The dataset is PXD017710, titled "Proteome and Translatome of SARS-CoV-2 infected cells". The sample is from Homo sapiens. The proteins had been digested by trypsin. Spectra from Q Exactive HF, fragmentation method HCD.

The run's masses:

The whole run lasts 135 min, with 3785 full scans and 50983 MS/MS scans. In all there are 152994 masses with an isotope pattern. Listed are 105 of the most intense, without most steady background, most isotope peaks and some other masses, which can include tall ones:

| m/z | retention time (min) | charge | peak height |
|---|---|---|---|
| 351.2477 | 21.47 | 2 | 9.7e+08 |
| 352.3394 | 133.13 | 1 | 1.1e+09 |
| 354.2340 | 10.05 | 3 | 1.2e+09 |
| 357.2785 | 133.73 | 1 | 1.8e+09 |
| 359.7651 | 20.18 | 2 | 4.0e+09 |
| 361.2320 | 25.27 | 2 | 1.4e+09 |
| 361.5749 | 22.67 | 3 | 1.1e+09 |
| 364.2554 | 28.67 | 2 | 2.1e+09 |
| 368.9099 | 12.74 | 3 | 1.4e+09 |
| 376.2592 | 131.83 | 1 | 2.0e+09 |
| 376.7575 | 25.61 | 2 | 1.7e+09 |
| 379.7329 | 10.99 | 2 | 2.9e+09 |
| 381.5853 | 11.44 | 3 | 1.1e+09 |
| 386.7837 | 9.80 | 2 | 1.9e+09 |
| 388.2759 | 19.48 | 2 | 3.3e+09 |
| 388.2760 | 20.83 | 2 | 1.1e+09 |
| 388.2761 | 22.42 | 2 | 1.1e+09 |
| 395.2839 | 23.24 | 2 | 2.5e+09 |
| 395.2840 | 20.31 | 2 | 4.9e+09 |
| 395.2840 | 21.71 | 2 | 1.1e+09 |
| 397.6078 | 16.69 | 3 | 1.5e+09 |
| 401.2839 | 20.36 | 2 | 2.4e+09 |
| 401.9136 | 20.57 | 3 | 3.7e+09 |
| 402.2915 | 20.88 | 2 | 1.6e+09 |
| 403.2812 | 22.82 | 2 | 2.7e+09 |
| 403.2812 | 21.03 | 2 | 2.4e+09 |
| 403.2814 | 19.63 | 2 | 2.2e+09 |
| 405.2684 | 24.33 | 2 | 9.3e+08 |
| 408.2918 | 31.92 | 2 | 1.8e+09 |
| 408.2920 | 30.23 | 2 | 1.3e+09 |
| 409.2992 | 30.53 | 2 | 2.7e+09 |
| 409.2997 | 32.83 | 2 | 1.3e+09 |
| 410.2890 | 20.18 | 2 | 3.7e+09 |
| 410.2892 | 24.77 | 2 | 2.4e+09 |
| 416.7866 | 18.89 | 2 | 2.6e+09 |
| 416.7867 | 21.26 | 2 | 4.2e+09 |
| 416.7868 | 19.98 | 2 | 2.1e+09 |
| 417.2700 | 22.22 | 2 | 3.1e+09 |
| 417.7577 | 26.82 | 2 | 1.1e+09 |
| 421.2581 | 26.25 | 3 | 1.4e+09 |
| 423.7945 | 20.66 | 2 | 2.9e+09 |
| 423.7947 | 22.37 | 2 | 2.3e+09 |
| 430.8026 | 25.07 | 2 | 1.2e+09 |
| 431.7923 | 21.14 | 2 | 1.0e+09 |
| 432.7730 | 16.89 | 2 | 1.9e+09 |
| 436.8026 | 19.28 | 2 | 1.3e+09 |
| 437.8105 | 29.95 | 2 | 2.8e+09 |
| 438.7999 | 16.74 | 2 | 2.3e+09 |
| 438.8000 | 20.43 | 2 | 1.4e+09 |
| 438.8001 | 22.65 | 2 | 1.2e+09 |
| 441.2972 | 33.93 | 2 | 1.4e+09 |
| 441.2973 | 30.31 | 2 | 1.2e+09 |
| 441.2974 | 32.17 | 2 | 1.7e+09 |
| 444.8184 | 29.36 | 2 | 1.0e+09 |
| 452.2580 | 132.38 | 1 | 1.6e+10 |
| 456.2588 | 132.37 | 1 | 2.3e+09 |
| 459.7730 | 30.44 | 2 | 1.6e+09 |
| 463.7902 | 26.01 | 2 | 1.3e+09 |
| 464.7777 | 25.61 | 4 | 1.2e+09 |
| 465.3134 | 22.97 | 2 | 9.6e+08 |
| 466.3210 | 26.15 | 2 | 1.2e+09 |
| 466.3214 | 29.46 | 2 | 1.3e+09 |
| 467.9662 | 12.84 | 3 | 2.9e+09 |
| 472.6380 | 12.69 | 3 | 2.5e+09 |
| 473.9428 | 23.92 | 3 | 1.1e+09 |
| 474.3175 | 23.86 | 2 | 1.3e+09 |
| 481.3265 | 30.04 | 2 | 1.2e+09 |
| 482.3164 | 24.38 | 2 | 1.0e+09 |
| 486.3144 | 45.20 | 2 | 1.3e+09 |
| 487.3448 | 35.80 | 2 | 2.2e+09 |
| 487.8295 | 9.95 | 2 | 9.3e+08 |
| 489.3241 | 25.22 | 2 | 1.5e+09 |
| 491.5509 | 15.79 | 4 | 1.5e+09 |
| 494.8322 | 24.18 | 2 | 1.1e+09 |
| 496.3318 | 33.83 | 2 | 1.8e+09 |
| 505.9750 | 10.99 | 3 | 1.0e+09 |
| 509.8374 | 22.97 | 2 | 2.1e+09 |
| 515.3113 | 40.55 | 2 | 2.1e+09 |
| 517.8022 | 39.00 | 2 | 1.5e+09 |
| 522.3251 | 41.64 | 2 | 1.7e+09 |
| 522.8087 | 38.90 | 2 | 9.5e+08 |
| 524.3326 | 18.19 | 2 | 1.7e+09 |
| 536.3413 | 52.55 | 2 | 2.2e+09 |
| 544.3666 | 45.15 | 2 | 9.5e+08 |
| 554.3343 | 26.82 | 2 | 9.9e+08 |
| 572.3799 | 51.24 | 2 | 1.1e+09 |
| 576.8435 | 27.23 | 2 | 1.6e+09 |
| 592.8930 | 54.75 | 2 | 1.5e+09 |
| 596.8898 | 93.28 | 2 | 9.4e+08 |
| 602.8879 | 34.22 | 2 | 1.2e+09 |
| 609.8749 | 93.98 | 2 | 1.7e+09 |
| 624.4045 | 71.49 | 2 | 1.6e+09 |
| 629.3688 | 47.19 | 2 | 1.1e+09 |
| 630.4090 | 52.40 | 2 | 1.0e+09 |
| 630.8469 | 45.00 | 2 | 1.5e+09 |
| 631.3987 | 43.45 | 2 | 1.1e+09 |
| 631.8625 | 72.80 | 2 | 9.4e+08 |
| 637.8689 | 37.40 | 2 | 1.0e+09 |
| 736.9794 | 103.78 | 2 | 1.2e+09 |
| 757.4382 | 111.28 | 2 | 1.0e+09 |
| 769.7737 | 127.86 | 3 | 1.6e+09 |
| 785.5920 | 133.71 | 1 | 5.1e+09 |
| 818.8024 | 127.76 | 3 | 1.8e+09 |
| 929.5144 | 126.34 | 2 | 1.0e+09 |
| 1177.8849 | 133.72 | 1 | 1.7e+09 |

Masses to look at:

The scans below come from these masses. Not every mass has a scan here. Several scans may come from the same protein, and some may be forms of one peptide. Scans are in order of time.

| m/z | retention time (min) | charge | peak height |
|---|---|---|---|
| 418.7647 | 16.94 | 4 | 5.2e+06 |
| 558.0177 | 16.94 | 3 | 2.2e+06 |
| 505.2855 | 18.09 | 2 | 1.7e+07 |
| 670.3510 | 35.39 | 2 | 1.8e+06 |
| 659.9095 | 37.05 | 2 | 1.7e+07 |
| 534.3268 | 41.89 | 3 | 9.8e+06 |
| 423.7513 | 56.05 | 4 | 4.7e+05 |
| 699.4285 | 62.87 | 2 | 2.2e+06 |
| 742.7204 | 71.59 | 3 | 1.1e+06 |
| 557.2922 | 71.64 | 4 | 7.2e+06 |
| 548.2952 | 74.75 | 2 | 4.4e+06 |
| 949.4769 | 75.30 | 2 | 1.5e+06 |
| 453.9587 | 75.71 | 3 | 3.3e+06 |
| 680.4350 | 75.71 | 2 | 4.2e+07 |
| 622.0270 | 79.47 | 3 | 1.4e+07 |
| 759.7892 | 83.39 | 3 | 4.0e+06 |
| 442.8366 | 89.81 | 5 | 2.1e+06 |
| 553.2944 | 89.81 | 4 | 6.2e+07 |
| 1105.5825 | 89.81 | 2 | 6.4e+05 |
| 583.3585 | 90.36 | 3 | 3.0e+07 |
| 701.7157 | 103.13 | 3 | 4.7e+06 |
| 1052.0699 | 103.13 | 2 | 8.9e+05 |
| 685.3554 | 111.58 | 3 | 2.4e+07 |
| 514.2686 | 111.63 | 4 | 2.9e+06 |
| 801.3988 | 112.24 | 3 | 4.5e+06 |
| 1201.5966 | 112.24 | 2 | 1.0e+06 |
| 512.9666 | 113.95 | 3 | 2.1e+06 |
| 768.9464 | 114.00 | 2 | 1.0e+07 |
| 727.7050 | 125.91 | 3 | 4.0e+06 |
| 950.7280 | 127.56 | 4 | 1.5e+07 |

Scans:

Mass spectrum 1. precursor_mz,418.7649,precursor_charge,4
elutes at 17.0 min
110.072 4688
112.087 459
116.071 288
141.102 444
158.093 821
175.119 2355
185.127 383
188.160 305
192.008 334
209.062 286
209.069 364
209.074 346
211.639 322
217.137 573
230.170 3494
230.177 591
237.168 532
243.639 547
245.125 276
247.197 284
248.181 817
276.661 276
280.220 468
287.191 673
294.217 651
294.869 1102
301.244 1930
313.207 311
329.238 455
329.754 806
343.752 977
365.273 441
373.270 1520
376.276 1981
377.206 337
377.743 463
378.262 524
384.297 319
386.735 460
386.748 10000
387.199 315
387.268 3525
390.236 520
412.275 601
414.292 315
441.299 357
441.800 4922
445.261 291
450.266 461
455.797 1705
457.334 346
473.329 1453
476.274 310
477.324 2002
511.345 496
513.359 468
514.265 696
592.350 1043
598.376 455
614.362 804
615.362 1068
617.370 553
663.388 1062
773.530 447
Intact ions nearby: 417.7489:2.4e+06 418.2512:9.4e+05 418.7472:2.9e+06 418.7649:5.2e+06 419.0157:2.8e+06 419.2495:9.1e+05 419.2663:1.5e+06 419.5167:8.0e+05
Candidates, best first:
  [+229.1629]-K[+229.1629]VSHVADTK[+229.1629]	99%
Source protein: Melanoma-associated antigen D2 (MAGED2, Q9UNF1)
Fragment ions:
376.276	y1
477.324	y2
592.350	y3
663.388	y4
450.266	y6++
294.217	b1++
343.752	b2++
773.530	b3
387.268	b3++
455.797	b4++
378.262	b3-H2O++
110.072	immonium H
230.170	tag ion

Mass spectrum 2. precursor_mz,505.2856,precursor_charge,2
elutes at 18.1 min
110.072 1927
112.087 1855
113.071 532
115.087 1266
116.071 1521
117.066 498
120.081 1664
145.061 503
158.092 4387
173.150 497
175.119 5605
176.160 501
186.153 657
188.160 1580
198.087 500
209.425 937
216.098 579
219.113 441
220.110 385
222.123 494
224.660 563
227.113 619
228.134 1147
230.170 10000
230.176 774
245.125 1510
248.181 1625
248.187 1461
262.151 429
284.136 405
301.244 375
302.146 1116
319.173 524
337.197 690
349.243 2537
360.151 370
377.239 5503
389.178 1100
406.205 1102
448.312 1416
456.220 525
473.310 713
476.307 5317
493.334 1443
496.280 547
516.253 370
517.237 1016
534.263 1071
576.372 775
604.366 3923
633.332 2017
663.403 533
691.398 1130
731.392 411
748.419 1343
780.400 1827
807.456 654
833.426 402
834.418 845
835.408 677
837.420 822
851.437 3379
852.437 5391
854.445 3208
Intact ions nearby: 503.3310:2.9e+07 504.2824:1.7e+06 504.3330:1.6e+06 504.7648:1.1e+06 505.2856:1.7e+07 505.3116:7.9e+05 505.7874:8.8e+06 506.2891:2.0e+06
Candidates, best first:
  [+229.1629]-FVQSGSR	99%
Source protein: Multifunctional procollagen lysine hydroxylase and glycosyltransferase LH3 (PLOD3, O60568)
Fragment ions:
175.119	y1
262.151	y2
319.173	y3
406.205	y4
534.263	y5
633.332	y6
377.239	b1
476.307	b2
604.366	b3
691.398	b4
748.419	b5
158.092	y1-NH3
245.125	y2-NH3
302.146	y3-NH3
389.178	y4-NH3
516.253	y5-H2O
517.237	y5-NH3
731.392	b5-NH3
349.243	a1
448.312	a2
576.372	a3
663.403	a4
496.280	parent-H2O++
117.066	internal SG-CO
145.061	internal SG
198.087	internal QS-H2O
216.098	internal QS
228.134	internal VQ
360.151	internal QSGS
112.087	immonium R-NH3
120.081	immonium F
230.170	tag ion

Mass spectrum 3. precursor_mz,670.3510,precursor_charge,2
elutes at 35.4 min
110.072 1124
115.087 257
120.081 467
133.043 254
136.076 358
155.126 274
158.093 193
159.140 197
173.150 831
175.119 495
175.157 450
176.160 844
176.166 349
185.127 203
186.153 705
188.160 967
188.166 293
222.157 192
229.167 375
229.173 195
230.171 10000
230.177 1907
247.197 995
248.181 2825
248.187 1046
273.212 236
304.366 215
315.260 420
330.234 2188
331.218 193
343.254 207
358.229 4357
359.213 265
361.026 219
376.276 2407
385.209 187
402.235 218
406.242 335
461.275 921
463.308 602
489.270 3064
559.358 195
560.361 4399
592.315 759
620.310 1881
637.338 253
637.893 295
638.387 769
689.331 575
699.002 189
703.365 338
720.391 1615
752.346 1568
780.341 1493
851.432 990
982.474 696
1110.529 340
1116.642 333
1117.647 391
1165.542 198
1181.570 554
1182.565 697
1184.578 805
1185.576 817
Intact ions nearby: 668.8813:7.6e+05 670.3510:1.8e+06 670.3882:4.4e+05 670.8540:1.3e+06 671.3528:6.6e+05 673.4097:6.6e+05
Candidates, best first:
  [+229.1629]-QMMC[+57.0215]PSK[+229.1629]	99%
Source protein: Protein bicaudal C homolog 1 (BICC1, Q9H694)
Fragment ions:
376.276	y1
463.308	y2
560.361	y3
720.391	y4
851.432	y5
982.474	y6
358.229	b1
489.270	b2
620.310	b3
780.341	b4
703.365	y4-NH3
330.234	a1
461.275	a2
592.315	a3
752.346	a4
133.043	immonium C(cam)
230.171	tag ion

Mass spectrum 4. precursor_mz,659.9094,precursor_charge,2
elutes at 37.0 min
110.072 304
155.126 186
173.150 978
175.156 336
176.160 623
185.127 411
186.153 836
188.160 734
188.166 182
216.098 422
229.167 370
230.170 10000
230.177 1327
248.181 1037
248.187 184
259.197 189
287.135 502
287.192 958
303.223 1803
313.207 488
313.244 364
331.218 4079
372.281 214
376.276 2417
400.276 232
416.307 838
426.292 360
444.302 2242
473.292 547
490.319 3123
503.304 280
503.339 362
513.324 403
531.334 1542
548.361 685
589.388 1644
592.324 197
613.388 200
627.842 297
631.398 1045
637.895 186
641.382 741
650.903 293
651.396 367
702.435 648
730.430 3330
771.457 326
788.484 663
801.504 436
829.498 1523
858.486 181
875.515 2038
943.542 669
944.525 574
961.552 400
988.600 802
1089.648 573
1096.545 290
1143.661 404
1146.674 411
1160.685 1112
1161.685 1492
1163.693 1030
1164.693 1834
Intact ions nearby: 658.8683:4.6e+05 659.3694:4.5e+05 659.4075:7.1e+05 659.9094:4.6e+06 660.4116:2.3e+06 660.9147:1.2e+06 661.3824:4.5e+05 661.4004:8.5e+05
Candidates, best first:
  [+229.1629]-TISQAVNK[+229.1629]	99%
Source protein: Nck-associated protein 1 (NCKAP1, Q9Y2A7)
Fragment ions:
376.276	y1
490.319	y2
589.388	y3
788.484	y5
875.515	y6
988.600	y7
331.218	b1
444.302	b2
531.334	b3
730.430	b5
829.498	b6
943.542	b7
473.292	y2-NH3
771.457	y5-NH3
858.486	y6-NH3
426.292	b2-H2O
513.324	b3-H2O
641.382	b4-H2O
303.223	a1
416.307	a2
503.339	a3
702.435	a5
801.504	a6
650.903	parent-H2O++
651.396	parent-NH3++
216.098	internal SQ
287.135	internal SQA
230.170	tag ion

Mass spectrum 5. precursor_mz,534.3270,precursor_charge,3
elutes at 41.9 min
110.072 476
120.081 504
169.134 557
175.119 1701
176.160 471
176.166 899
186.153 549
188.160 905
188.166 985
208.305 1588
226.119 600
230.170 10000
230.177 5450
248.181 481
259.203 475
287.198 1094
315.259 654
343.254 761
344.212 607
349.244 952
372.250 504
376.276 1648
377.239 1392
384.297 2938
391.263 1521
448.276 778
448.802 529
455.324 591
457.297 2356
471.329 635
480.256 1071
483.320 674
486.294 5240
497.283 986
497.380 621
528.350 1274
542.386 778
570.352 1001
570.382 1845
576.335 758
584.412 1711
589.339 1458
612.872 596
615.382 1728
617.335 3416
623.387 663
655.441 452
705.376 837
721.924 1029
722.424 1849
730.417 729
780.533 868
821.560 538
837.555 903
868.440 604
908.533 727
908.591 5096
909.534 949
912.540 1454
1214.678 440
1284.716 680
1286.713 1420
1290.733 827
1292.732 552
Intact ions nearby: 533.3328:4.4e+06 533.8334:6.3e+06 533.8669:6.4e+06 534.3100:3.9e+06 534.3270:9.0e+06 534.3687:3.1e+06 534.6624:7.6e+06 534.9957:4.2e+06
Candidates, best first:
  [+229.1629]-FAQEYK[+229.1629]K[+229.1629]	90%
Source protein: ADP-ribosylhydrolase ARH3 (ADPRS, Q9NX46)
Fragment ions:
376.276	y1
448.802	y3++
612.872	y6++
377.239	b1
448.276	b2
576.335	b3
705.376	b4
868.440	b5
349.244	a1
120.081	immonium F
230.170	tag ion

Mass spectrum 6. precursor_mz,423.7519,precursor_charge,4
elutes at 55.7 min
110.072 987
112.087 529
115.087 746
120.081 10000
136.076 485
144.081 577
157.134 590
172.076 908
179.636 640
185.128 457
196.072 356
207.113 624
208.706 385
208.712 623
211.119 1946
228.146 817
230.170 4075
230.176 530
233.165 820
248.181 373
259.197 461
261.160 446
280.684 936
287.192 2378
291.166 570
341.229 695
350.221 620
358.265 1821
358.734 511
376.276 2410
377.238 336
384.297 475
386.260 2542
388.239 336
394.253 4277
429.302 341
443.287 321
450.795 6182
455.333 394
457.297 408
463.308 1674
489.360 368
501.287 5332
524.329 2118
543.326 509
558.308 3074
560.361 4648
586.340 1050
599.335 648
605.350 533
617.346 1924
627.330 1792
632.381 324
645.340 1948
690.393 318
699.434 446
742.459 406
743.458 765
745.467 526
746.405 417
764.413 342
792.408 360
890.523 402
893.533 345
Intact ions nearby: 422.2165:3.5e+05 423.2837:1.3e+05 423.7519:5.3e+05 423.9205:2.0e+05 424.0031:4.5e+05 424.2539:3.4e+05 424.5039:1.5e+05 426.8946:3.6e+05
Candidates, best first:
  [+229.1629]-GVDGSFLARPSK[+229.1629]	99%
Source protein: Tyrosine-protein phosphatase non-receptor type 11 (PTPN11, Q06124)
Fragment ions:
376.276	y1
463.308	y2
560.361	y3
280.684	y3++
358.734	y4++
394.253	y5++
450.795	y6++
524.329	y7++
287.192	b1
386.260	b2
501.287	b3
558.308	b4
645.340	b5
792.408	b6
699.434	y4-NH3
350.221	y4-NH3++
627.330	b5-H2O
259.197	a1
358.265	a2
617.346	a5
764.413	a6
157.134	internal LA-CO
185.128	internal LA
228.146	internal AR
233.165	internal FL-CO
261.160	internal FL
341.229	internal LAR
112.087	immonium R-NH3
120.081	immonium F
230.170	tag ion

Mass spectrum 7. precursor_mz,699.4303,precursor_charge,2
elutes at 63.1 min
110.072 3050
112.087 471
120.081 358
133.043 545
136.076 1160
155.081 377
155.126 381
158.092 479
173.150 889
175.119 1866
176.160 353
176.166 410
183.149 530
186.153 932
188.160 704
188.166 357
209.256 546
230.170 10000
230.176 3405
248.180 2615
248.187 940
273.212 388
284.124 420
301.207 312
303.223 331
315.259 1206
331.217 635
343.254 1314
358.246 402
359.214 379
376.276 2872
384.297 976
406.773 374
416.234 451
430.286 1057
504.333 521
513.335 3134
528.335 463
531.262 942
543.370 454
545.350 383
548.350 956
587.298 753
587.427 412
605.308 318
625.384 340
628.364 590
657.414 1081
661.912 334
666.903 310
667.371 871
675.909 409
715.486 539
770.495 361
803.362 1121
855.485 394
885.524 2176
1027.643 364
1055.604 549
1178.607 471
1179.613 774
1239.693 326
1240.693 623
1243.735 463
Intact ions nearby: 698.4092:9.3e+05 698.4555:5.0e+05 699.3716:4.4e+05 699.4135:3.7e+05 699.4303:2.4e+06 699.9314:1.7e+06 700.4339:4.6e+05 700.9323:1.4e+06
Candidates, best first:
  [+229.1629]-LSLNLDHK[+229.1629]	99%
Source protein: Multifunctional procollagen lysine hydroxylase and glycosyltransferase LH3 (PLOD3, O60568)
Fragment ions:
376.276	y1
513.335	y2
628.364	y3
855.485	y5
1055.604	y7
343.254	b1
430.286	b2
543.370	b3
657.414	b4
770.495	b5
885.524	b6
315.259	a1
110.072	immonium H
230.170	tag ion

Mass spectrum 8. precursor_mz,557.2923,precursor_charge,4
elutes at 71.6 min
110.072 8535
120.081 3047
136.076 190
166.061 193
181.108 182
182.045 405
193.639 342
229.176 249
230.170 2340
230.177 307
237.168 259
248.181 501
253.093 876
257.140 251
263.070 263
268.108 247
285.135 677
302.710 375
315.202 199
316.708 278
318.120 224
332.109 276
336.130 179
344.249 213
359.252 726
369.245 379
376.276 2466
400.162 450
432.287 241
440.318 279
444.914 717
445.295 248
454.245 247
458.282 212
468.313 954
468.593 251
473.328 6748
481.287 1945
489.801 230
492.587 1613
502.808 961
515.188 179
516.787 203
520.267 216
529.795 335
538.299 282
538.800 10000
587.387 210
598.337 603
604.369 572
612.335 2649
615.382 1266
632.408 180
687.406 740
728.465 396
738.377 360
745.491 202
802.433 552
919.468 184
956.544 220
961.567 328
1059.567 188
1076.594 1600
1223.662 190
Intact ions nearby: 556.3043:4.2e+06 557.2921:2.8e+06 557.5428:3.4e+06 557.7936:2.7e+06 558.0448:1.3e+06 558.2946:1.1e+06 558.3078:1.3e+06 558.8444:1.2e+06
Candidates, best first:
  [+229.1629]-RVFITDDFHDM[+15.9949]MPK[+229.1629]	98%
Source protein: Endoplasmin (HSP90B1, P14625)
Fragment ions:
376.276	y1
473.328	y2
237.168	y2++
604.369	y3
193.639	b1++
632.408	b3
316.708	b3++
745.491	b4
961.567	b6
481.287	b6++
1076.594	b7
538.800	b7++
1223.662	b8
612.335	b8++
454.245	b9+++
738.377	b10++
492.587	b10+++
359.252	y1-NH3
687.406	y4-CH4SO
802.433	y5-CH4SO
468.313	b2-NH3
615.382	b3-NH3
728.465	b4-NH3
1059.567	b7-NH3
529.795	b7-H2O++
253.093	internal HD
257.140	internal FH-CO
263.070	internal DM[+15.9949]
285.135	internal FH
332.109	internal TDD
400.162	internal DFH
515.188	internal DDFH
110.072	immonium H
120.081	immonium F
230.170	tag ion

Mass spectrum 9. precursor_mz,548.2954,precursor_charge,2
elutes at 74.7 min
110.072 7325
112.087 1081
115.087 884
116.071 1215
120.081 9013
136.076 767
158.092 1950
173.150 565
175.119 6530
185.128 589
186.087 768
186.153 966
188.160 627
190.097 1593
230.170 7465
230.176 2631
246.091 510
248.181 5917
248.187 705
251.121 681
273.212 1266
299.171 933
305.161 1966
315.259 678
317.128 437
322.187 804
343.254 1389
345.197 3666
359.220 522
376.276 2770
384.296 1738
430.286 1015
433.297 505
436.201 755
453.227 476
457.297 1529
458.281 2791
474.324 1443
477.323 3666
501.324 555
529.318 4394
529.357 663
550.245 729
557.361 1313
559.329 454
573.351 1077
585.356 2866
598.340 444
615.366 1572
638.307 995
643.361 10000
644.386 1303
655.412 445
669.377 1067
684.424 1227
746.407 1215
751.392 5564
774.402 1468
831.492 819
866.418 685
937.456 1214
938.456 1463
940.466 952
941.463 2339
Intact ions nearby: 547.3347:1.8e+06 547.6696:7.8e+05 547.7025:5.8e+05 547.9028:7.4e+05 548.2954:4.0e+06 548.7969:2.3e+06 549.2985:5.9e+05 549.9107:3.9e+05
Candidates, best first:
  [+229.1629]-DLANMFR	99%
Source protein: NmrA-like family domain-containing protein 1 (NMRAL1, Q9HBL8)
Fragment ions:
175.119	y1
322.187	y2
453.227	y3
638.307	y5
751.392	y6
345.197	b1
458.281	b2
529.318	b3
643.361	b4
774.402	b5
158.092	y1-NH3
305.161	y2-NH3
436.201	y3-NH3
550.245	y4-NH3
430.286	a2
501.324	a3
615.366	a4
746.407	a5
185.128	internal LA
186.087	internal AN
246.091	internal NM
299.171	internal LAN
317.128	internal ANM
112.087	immonium R-NH3
120.081	immonium F
230.170	tag ion

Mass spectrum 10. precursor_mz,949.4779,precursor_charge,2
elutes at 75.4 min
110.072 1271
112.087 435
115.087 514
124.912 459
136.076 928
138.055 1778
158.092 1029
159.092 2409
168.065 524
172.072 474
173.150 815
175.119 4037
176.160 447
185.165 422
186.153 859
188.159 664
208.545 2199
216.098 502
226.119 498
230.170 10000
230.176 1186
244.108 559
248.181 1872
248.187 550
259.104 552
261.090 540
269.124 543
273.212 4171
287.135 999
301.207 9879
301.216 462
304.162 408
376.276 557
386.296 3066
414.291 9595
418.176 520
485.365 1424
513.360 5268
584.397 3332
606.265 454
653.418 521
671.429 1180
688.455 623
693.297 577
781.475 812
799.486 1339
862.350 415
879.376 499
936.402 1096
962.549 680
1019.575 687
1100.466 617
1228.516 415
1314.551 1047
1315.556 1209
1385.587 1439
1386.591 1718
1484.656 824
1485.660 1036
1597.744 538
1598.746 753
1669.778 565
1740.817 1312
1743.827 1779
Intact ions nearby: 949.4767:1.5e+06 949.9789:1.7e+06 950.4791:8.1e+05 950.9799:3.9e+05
Candidates, best first:
  [+229.1629]-ALVASQYGWSGNMER	99%
Source protein: Endoplasmin (HSP90B1, P14625) (or a close relative)
Fragment ions:
175.119	y1
304.162	y2
606.265	y5
693.297	y6
879.376	y7
936.402	y8
1314.551	y11
1385.587	y12
1484.656	y13
1597.744	y14
301.207	b1
414.291	b2
513.360	b3
584.397	b4
671.429	b5
799.486	b6
962.549	b7
1019.575	b8
158.092	y1-NH3
287.135	y2-NH3
418.176	y3-NH3
862.350	y7-NH3
653.418	b5-H2O
781.475	b6-H2O
273.212	a1
386.296	a2
485.365	a3
172.072	internal GN
216.098	internal SQ
244.108	internal GW
259.104	internal SGN
261.090	internal ME
112.087	immonium R-NH3
136.076	immonium Y
159.092	immonium W
230.170	tag ion
1315.556	y11 M+1
1386.591	y12 M+1
1485.660	y13 M+1
1598.746	y14 M+1

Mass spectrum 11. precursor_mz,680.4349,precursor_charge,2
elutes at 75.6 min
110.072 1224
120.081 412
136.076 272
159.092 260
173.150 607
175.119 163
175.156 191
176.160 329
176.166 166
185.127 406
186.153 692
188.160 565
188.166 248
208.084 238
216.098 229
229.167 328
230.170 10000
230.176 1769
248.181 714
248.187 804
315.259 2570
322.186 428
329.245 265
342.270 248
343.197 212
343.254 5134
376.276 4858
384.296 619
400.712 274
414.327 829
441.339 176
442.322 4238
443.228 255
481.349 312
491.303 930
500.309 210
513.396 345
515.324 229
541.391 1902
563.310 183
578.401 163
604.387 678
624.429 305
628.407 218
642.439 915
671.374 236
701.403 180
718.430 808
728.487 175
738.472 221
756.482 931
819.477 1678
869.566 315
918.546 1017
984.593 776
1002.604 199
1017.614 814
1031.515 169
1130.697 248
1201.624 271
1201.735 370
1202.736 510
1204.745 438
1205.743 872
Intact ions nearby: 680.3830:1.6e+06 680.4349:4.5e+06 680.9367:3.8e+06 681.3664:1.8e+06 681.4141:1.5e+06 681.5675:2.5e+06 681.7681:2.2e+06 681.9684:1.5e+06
Candidates, best first:
  [+229.1629]-LVVTNLDK[+229.1629]	99%
Source protein: Nck-associated protein 1 (NCKAP1, Q9Y2A7)
Fragment ions:
376.276	y1
491.303	y2
604.387	y3
718.430	y4
819.477	y5
918.546	y6
1017.614	y7
343.254	b1
442.322	b2
541.391	b3
642.439	b4
756.482	b5
869.566	b6
984.593	b7
701.403	y4-NH3
500.309	y7-H2O++
624.429	b4-H2O
738.472	b5-H2O
315.259	a1
414.327	a2
513.396	a3
728.487	a5
216.098	internal TN
230.170	tag ion

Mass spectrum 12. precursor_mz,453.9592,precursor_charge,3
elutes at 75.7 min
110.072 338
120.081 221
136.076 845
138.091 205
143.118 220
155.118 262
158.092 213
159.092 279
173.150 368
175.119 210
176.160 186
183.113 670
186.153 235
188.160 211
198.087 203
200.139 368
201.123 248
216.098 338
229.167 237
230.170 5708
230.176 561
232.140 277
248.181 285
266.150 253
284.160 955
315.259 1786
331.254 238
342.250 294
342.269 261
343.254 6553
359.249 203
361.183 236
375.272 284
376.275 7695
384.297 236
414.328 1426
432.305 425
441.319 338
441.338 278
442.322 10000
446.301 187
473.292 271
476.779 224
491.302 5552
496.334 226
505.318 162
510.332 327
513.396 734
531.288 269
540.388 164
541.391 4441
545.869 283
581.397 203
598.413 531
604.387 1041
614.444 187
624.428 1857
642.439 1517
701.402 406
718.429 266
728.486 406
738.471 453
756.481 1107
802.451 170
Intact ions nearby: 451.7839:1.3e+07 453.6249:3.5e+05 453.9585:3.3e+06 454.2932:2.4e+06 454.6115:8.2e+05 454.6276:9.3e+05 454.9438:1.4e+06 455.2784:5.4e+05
The same neutral mass as scan 11, in a different charge state and at about the same time. The peaks in common include that scan's b2, b3, b4, b5, y1, y2, y3 and y4.
Candidates, best first:
  [+229.1629]-LVVTNLDK[+229.1629]	99%
Source protein: Nck-associated protein 1 (NCKAP1, Q9Y2A7)
Fragment ions:
376.275	y1
491.302	y2
604.387	y3
718.429	y4
343.254	b1
442.322	b2
541.391	b3
642.439	b4
756.481	b5
359.249	y1-NH3
473.292	y2-H2O
701.402	y4-NH3
802.451	y5-NH3
624.428	b4-H2O
738.471	b5-H2O
315.259	a1
414.328	a2
513.396	a3
614.444	a4
728.486	a5
183.113	internal VT-H2O
198.087	internal TN-H2O
201.123	internal VT
216.098	internal TN
230.170	tag ion

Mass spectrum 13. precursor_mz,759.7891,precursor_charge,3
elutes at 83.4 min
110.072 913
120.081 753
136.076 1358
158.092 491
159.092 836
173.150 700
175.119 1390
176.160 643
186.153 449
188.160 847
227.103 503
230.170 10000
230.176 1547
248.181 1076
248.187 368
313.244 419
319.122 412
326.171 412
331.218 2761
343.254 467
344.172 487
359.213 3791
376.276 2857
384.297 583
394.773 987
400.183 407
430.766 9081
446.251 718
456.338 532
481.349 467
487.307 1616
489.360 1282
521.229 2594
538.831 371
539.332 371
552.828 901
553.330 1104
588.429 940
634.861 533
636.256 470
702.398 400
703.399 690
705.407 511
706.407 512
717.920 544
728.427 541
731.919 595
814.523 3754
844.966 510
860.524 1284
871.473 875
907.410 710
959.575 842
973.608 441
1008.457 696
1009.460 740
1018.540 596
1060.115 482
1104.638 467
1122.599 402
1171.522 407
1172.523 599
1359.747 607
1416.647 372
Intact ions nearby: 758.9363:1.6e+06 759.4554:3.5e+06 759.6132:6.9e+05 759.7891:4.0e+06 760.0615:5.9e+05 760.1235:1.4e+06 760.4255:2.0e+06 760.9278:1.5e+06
Candidates, best first:
  [+229.1629]-EPSSQLFSK[+229.1629]PEVIK[+229.1629] picked at isotope +1	99%
Source protein: Epithelial splicing regulatory protein 2 (ESRP2, Q9H6T0)
Fragment ions:
376.276	y1
489.360	y2
588.429	y3
814.523	y5
959.575	y13++
359.213	b1
871.473	b6
1018.540	b7
731.919	b9++
844.966	b11++
331.218	a1
326.171	internal PEV
400.183	internal PSSQ
120.081	immonium F
230.170	tag ion

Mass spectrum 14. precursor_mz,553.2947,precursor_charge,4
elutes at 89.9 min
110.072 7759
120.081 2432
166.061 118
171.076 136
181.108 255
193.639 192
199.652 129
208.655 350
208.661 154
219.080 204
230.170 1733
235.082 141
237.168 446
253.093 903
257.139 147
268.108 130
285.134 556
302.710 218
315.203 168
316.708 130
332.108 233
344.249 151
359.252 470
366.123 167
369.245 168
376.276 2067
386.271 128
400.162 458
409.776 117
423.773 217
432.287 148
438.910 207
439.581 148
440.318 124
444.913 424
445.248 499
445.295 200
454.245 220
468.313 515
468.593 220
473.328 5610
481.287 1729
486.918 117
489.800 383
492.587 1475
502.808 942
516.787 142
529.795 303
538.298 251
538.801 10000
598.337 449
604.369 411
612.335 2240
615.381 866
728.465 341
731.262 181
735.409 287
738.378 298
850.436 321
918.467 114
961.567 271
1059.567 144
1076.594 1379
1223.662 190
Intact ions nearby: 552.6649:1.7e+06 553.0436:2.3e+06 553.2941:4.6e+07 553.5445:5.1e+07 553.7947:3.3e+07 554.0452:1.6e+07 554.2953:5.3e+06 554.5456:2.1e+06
Compared with scan 8, this peptide measures about 15.99 Da lighter. Recurring here: scan 8's b8++, b9+++, b10++, b10+++, y1, y2, y2++ and y3.
Candidates, best first:
  [+229.1629]-RVFITDDFHDMMPK[+229.1629]	99%
Source protein: Endoplasmin (HSP90B1, P14625)
Fragment ions:
376.276	y1
473.328	y2
237.168	y2++
604.369	y3
735.409	y4
850.436	y5
386.271	b1
193.639	b1++
316.708	b3++
423.773	b5++
961.567	b6
481.287	b6++
1076.594	b7
538.801	b7++
1223.662	b8
612.335	b8++
454.245	b9+++
738.378	b10++
492.587	b10+++
359.252	y1-NH3
468.313	b2-NH3
615.381	b3-NH3
728.465	b4-NH3
1059.567	b7-NH3
529.795	b7-H2O++
253.093	internal HD
257.139	internal FH-CO
285.134	internal FH
332.108	internal TDD
400.162	internal DFH
110.072	immonium H
120.081	immonium F
230.170	tag ion

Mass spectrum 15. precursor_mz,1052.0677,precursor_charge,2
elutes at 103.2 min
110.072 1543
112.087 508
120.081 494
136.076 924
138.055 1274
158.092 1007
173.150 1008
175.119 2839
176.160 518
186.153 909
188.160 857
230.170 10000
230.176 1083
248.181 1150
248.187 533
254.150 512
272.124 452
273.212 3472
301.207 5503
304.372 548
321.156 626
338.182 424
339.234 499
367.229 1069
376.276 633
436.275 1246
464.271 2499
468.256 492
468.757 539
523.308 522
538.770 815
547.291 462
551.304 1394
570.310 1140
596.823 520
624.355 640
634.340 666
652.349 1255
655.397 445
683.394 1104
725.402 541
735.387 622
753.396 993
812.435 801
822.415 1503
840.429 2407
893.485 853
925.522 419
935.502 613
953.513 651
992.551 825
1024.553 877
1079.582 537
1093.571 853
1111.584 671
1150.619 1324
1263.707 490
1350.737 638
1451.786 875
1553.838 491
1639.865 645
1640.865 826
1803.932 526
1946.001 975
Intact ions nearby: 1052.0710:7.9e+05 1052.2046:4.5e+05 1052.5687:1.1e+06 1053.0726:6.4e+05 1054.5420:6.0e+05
Candidates, best first:
  [+229.1629]-AYSTTSIASVAGLTAAAYR	99%
Source protein: NADH dehydrogenase [ubiquinone] 1 alpha subcomplex subunit 11 (NDUFA11, Q86Y39)
Fragment ions:
175.119	y1
338.182	y2
893.485	y9
992.551	y10
1079.582	y11
1150.619	y12
1263.707	y13
1350.737	y14
1639.865	y17
301.207	b1
464.271	b2
551.304	b3
652.349	b4
753.396	b5
840.429	b6
953.513	b7
1024.553	b8
1111.584	b9
1451.786	b13
158.092	y1-NH3
321.156	y2-NH3
634.340	b4-H2O
735.387	b5-H2O
822.415	b6-H2O
935.502	b7-H2O
1093.571	b9-H2O
273.212	a1
436.275	a2
523.308	a3
624.355	a4
725.402	a5
812.435	a6
925.522	a7
112.087	immonium R-NH3
136.076	immonium Y
230.170	tag ion
1640.865	y17 M+1

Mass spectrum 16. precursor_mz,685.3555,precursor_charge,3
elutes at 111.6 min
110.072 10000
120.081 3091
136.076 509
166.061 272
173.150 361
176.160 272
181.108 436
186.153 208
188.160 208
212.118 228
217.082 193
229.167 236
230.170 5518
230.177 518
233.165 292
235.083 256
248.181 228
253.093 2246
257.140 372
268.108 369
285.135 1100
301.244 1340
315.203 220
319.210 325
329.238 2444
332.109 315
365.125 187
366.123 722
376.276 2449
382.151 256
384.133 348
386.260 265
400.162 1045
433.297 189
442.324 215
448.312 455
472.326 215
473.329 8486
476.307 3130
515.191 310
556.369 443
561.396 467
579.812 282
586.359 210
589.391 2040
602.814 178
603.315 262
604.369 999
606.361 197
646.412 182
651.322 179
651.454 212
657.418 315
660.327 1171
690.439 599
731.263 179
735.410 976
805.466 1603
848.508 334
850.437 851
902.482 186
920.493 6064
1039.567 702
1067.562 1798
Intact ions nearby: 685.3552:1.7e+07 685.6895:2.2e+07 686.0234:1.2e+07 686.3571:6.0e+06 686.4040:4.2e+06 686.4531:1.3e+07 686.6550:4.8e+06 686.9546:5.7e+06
Against scan 14, the neutral mass is about 156.11 Da lighter. The peaks in common include that scan's y1, y2, y3, y4 and y5. Shifted by that mass, divided by the ion's charge: scan 14's b6 to 805.466 (b5 here), b7 to 920.493 (b6 here), b8 to 1067.562 (b7 here), b10++ to 660.327 (b9++ here).
Candidates, best first:
  [+229.1629]-VFITDDFHDMMPK[+229.1629]	99%
Source protein: Endoplasmin (HSP90B1, P14625)
Fragment ions:
376.276	y1
473.329	y2
604.369	y3
735.410	y4
850.437	y5
329.238	b1
476.307	b2
589.391	b3
690.439	b4
805.466	b5
920.493	b6
1067.562	b7
602.814	b8++
660.327	b9++
586.359	y3-H2O
902.482	b6-H2O
651.322	b9-H2O++
301.244	a1
448.312	a2
561.396	a3
1039.567	a7
217.082	internal TD
253.093	internal HD
257.140	internal FH-CO
285.135	internal FH
332.109	internal TDD
384.133	internal HDM
400.162	internal DFH
515.191	internal DDFH
110.072	immonium H
120.081	immonium F
230.170	tag ion
603.315	b8++ M+1

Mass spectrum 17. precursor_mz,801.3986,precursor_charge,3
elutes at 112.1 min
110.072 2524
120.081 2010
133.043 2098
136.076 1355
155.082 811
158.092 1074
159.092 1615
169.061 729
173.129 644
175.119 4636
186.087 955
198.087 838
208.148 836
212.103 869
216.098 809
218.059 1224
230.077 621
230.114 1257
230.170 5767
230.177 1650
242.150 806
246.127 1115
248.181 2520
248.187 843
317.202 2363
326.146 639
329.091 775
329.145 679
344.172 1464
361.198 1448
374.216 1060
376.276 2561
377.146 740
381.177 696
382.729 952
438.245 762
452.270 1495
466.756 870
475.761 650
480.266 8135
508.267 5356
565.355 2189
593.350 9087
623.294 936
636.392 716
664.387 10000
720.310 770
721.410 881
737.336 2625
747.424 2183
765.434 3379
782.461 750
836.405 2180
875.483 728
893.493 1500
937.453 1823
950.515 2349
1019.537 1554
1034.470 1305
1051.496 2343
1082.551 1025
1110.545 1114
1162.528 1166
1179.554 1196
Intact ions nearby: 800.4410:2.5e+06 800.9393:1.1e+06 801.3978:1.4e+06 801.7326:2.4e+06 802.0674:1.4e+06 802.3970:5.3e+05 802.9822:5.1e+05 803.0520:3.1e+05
Candidates, best first:
  [+229.1629]-SYIATQGC[+57.0215]LQNTVNDFWR	99%
Source protein: Tyrosine-protein phosphatase non-receptor type 11 (PTPN11, Q06124)
Fragment ions:
175.119	y1
361.198	y2
508.267	y3
623.294	y4
737.336	y5
836.405	y6
937.453	y7
1051.496	y8
1179.554	y9
317.202	b1
480.266	b2
593.350	b3
664.387	b4
765.434	b5
893.493	b6
950.515	b7
1110.545	b8
158.092	y1-NH3
344.172	y2-NH3
246.127	y3-NH3++
720.310	y5-NH3
1034.470	y8-NH3
1162.528	y9-NH3
747.424	b5-H2O
875.483	b6-H2O
452.270	a2
565.355	a3
636.392	a4
1082.551	a8
186.087	internal QG
198.087	internal NT-H2O
212.103	internal TQ-H2O
216.098	internal NT
218.059	internal GC[+57.0215]
230.077	internal ND
230.114	internal TQ
242.150	internal LQ
329.145	internal VND
377.146	internal NDF
120.081	immonium F
133.043	immonium C(cam)
136.076	immonium Y
159.092	immonium W
230.170	tag ion

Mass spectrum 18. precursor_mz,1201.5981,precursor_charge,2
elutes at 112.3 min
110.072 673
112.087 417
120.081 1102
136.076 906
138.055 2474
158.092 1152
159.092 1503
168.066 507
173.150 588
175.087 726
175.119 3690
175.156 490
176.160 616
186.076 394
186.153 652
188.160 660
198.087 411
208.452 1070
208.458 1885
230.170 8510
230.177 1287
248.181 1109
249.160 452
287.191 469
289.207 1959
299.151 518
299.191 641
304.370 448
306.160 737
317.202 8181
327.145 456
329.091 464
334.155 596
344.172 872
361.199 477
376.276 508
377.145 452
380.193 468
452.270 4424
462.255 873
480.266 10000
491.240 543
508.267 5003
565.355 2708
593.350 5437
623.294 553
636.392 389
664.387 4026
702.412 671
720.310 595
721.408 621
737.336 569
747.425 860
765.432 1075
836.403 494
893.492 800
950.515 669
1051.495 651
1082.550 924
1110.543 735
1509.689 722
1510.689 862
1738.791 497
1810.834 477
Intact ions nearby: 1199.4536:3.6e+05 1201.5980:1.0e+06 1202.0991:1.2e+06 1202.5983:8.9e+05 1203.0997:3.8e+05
Same neutral mass as scan 17, in a different charge state and at about the same time. Shared peaks include scan 17's b8, y1, y2, y3, y4, y5, y6 and y8.
Candidates, best first:
  [+229.1629]-SYIATQGC[+57.0215]LQNTVNDFWR	99%
Source protein: Tyrosine-protein phosphatase non-receptor type 11 (PTPN11, Q06124)
Fragment ions:
175.119	y1
361.199	y2
508.267	y3
623.294	y4
737.336	y5
836.403	y6
1051.495	y8
1509.689	y12
1738.791	y14
317.202	b1
480.266	b2
593.350	b3
664.387	b4
765.432	b5
893.492	b6
950.515	b7
1110.543	b8
158.092	y1-NH3
344.172	y2-NH3
491.240	y3-NH3
720.310	y5-NH3
462.255	b2-H2O
747.425	b5-H2O
289.207	a1
452.270	a2
565.355	a3
636.392	a4
1082.550	a8
306.160	internal FW-CO
334.155	internal FW
377.145	internal NDF
112.087	immonium R-NH3
120.081	immonium F
136.076	immonium Y
159.092	immonium W
230.170	tag ion
1510.689	y12 M+1

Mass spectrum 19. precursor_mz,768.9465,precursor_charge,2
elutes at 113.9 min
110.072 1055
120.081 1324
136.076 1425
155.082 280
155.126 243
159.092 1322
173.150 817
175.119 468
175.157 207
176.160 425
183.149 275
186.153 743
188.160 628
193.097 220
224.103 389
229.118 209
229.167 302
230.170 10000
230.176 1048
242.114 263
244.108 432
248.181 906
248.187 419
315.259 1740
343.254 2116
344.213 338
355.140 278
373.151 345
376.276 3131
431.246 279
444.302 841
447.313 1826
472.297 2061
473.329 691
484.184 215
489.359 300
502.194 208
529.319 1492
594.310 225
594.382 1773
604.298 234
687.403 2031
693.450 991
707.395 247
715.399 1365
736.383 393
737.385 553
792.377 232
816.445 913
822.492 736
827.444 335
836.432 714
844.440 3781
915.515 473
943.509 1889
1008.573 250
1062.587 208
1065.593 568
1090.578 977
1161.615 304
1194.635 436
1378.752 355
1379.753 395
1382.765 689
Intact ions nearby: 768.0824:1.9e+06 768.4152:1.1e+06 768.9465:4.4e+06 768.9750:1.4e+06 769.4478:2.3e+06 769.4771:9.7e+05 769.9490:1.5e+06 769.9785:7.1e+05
Candidates, best first:
  [+229.1629]-LEGWEVFAK[+229.1629]	99%
Source protein: NADH dehydrogenase [ubiquinone] 1 alpha subcomplex subunit 11 (NDUFA11, Q86Y39)
Fragment ions:
376.276	y1
447.313	y2
594.382	y3
693.450	y4
822.492	y5
1008.573	y6
1065.593	y7
1194.635	y8
343.254	b1
472.297	b2
529.319	b3
715.399	b4
844.440	b5
943.509	b6
1090.578	b7
1161.615	b8
315.259	a1
444.302	a2
687.403	a4
816.445	a5
915.515	a6
1062.587	a7
229.118	internal EV
244.108	internal GW
355.140	internal EGW-H2O
373.151	internal EGW
502.194	internal EGWE
120.081	immonium F
159.092	immonium W
230.170	tag ion

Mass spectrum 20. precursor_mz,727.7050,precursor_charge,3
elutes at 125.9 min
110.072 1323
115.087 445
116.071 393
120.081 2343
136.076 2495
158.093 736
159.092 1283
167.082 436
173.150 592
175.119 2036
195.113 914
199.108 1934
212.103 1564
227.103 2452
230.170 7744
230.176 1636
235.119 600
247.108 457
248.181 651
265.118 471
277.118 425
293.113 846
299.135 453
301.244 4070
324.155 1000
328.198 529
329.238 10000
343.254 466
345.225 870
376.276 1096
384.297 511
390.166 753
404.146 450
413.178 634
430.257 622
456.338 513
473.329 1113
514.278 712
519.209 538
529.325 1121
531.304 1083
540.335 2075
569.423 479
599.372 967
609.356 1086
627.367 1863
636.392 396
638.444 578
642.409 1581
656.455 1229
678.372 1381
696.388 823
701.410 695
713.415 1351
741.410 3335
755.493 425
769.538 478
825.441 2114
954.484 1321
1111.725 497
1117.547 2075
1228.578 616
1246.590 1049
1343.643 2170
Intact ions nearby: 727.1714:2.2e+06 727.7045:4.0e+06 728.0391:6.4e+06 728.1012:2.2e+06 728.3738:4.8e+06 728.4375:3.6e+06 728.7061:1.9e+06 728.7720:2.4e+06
Candidates, best first:
  [+229.1629]-VPNSNPPEYEFFWGLR	99%
Source protein: Melanoma-associated antigen D2 (MAGED2, Q9UNF1)
Fragment ions:
175.119	y1
345.225	y3
531.304	y4
678.372	y5
825.441	y6
954.484	y7
1117.547	y8
1246.590	y9
1343.643	y10
329.238	b1
540.335	b3
627.367	b4
741.410	b5
158.093	y1-NH3
328.198	y3-NH3
514.278	y4-NH3
1228.578	y9-H2O
609.356	b4-H2O
301.244	a1
599.372	a4
713.415	a5
195.113	internal PP
199.108	internal PE-CO
212.103	internal PN
227.103	internal PE
265.118	internal EY-CO
277.118	internal EF
293.113	internal EY
299.135	internal PNS
324.155	internal PPE
390.166	internal PEY
413.178	internal PNSN
519.209	internal PEYE
120.081	immonium F
136.076	immonium Y
159.092	immonium W
230.170	tag ion

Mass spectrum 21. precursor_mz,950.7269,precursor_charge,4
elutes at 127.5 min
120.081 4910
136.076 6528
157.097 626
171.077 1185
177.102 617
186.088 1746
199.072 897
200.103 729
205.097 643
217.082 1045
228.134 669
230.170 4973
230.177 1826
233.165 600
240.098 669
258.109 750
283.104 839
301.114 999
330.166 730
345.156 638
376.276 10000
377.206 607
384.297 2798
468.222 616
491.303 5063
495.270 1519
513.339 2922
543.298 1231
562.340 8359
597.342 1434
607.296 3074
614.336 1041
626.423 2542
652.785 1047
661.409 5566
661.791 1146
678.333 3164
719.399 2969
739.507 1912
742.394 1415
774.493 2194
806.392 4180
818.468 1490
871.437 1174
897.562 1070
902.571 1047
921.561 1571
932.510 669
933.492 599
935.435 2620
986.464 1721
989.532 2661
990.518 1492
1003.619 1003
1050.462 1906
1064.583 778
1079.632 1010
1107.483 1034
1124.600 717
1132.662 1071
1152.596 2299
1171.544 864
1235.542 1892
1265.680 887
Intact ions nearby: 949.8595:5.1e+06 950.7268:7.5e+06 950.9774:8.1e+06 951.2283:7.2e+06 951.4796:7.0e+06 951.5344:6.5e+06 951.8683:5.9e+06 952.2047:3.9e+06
Candidates, best first:
  [+229.1629]-M[+15.9949]TEAQEDGQSTSELIGQFGVGFYSAFLVADK[+229.1629]	99%
Source protein: Endoplasmin (HSP90B1, P14625)
Fragment ions:
376.276	y1
491.303	y2
562.340	y3
661.409	y4
774.493	y5
921.561	y6
1079.632	y8
377.206	b1
607.296	b3
678.333	b4
806.392	b5
935.435	b6
1050.462	b7
1107.483	b8
1235.542	b9
543.298	b3-CH4SO
614.336	b4-CH4SO
742.394	b5-CH4SO
871.437	b6-CH4SO
986.464	b7-CH4SO
1171.544	b9-CH4SO
157.097	internal GV
177.102	internal FG-CO
186.088	internal GQ
199.072	internal SE-H2O
200.103	internal AQ
205.097	internal FG
217.082	internal SE
240.098	internal QE-H2O
258.109	internal QE
301.114	internal DGQ
330.166	internal SEL
120.081	immonium F
136.076	immonium Y
230.170	tag ion

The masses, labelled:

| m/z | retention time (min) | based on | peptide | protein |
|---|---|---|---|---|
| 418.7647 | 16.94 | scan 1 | [+229.1629]-K[+229.1629]VSHVADTK[+229.1629] | MAGED2 |
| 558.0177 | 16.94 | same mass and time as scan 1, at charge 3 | [+229.1629]-K[+229.1629]VSHVADTK[+229.1629] | MAGED2 |
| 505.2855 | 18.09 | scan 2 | [+229.1629]-FVQSGSR | PLOD3 |
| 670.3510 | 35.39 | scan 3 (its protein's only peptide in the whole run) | [+229.1629]-QMMC[+57.0215]PSK[+229.1629] | BICC1 (rests on one peptide) |
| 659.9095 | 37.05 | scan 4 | [+229.1629]-TISQAVNK[+229.1629] | NCKAP1 |
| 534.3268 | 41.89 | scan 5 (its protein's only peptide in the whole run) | [+229.1629]-FAQEYK[+229.1629]K[+229.1629] | ADPRS (rests on one peptide) |
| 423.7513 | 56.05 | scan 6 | [+229.1629]-GVDGSFLARPSK[+229.1629] | PTPN11 |
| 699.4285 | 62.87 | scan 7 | [+229.1629]-LSLNLDHK[+229.1629] | PLOD3 |
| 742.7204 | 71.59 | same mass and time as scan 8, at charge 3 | [+229.1629]-RVFITDDFHDM[+15.9949]MPK[+229.1629] | HSP90B1 |
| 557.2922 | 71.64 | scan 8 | [+229.1629]-RVFITDDFHDM[+15.9949]MPK[+229.1629] | HSP90B1 |
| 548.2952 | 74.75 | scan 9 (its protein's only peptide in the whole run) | [+229.1629]-DLANMFR | NMRAL1 (rests on one peptide) |
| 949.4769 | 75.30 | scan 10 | [+229.1629]-ALVASQYGWSGNMER | HSP90B1 (or a close relative) |
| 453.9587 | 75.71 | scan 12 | [+229.1629]-LVVTNLDK[+229.1629] | NCKAP1 |
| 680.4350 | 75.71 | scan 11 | [+229.1629]-LVVTNLDK[+229.1629] | NCKAP1 |
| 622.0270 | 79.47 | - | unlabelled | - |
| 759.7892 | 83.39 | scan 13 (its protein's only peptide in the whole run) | [+229.1629]-EPSSQLFSK[+229.1629]PEVIK[+229.1629] picked at isotope +1 | ESRP2 (rests on one peptide) |
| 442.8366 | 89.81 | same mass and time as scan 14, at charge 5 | [+229.1629]-RVFITDDFHDMMPK[+229.1629] | HSP90B1 |
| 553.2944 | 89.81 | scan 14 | [+229.1629]-RVFITDDFHDMMPK[+229.1629] | HSP90B1 |
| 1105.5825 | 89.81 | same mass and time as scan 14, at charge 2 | [+229.1629]-RVFITDDFHDMMPK[+229.1629] | HSP90B1 |
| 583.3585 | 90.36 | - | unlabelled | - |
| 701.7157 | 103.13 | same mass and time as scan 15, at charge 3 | [+229.1629]-AYSTTSIASVAGLTAAAYR | NDUFA11 |
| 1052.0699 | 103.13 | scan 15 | [+229.1629]-AYSTTSIASVAGLTAAAYR | NDUFA11 |
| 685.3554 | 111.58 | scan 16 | [+229.1629]-VFITDDFHDMMPK[+229.1629] | HSP90B1 |
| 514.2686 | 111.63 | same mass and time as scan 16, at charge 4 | [+229.1629]-VFITDDFHDMMPK[+229.1629] | HSP90B1 |
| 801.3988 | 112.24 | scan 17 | [+229.1629]-SYIATQGC[+57.0215]LQNTVNDFWR | PTPN11 |
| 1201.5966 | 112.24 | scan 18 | [+229.1629]-SYIATQGC[+57.0215]LQNTVNDFWR | PTPN11 |
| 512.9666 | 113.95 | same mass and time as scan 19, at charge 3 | [+229.1629]-LEGWEVFAK[+229.1629] | NDUFA11 |
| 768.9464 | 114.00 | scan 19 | [+229.1629]-LEGWEVFAK[+229.1629] | NDUFA11 |
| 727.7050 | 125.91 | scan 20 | [+229.1629]-VPNSNPPEYEFFWGLR | MAGED2 |
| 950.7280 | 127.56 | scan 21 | [+229.1629]-M[+15.9949]TEAQEDGQSTSELIGQFGVGFYSAFLVADK[+229.1629] | HSP90B1 |

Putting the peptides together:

- Scans 1 and 20: 2 peptides of Melanoma-associated antigen D2 (MAGED2, Q9UNF1). These scans cover residues 125-133 and 431-446 of its 606 residues.
- Scans 2 and 7: 2 peptides of Multifunctional procollagen lysine hydroxylase and glycosyltransferase LH3 (PLOD3, O60568). These scans cover residues 129-135 and 208-215 of its 738 residues.
- Scans 4, 11 and 12: 2 peptides of Nck-associated protein 1 (NCKAP1, Q9Y2A7). These scans cover residues 636-643 and 670-677 of its 1128 residues.
- Scans 6, 17 and 18: 2 peptides of Tyrosine-protein phosphatase non-receptor type 11 (PTPN11, Q06124). These scans cover residues 24-35 and 326-343 of its 593 residues.
- Scans 8, 10, 14, 16 and 21: 4 peptides of Endoplasmin (HSP90B1, P14625). These scans cover residues 178-208, 415-428 and 646-660 of its 803 residues. 1 of the peptides could also come from a close relative.
- Scans 15 and 19: 2 peptides of NADH dehydrogenase [ubiquinone] 1 alpha subcomplex subunit 11 (NDUFA11, Q86Y39). These scans cover residues 22-40 and 130-138 of its 141 residues.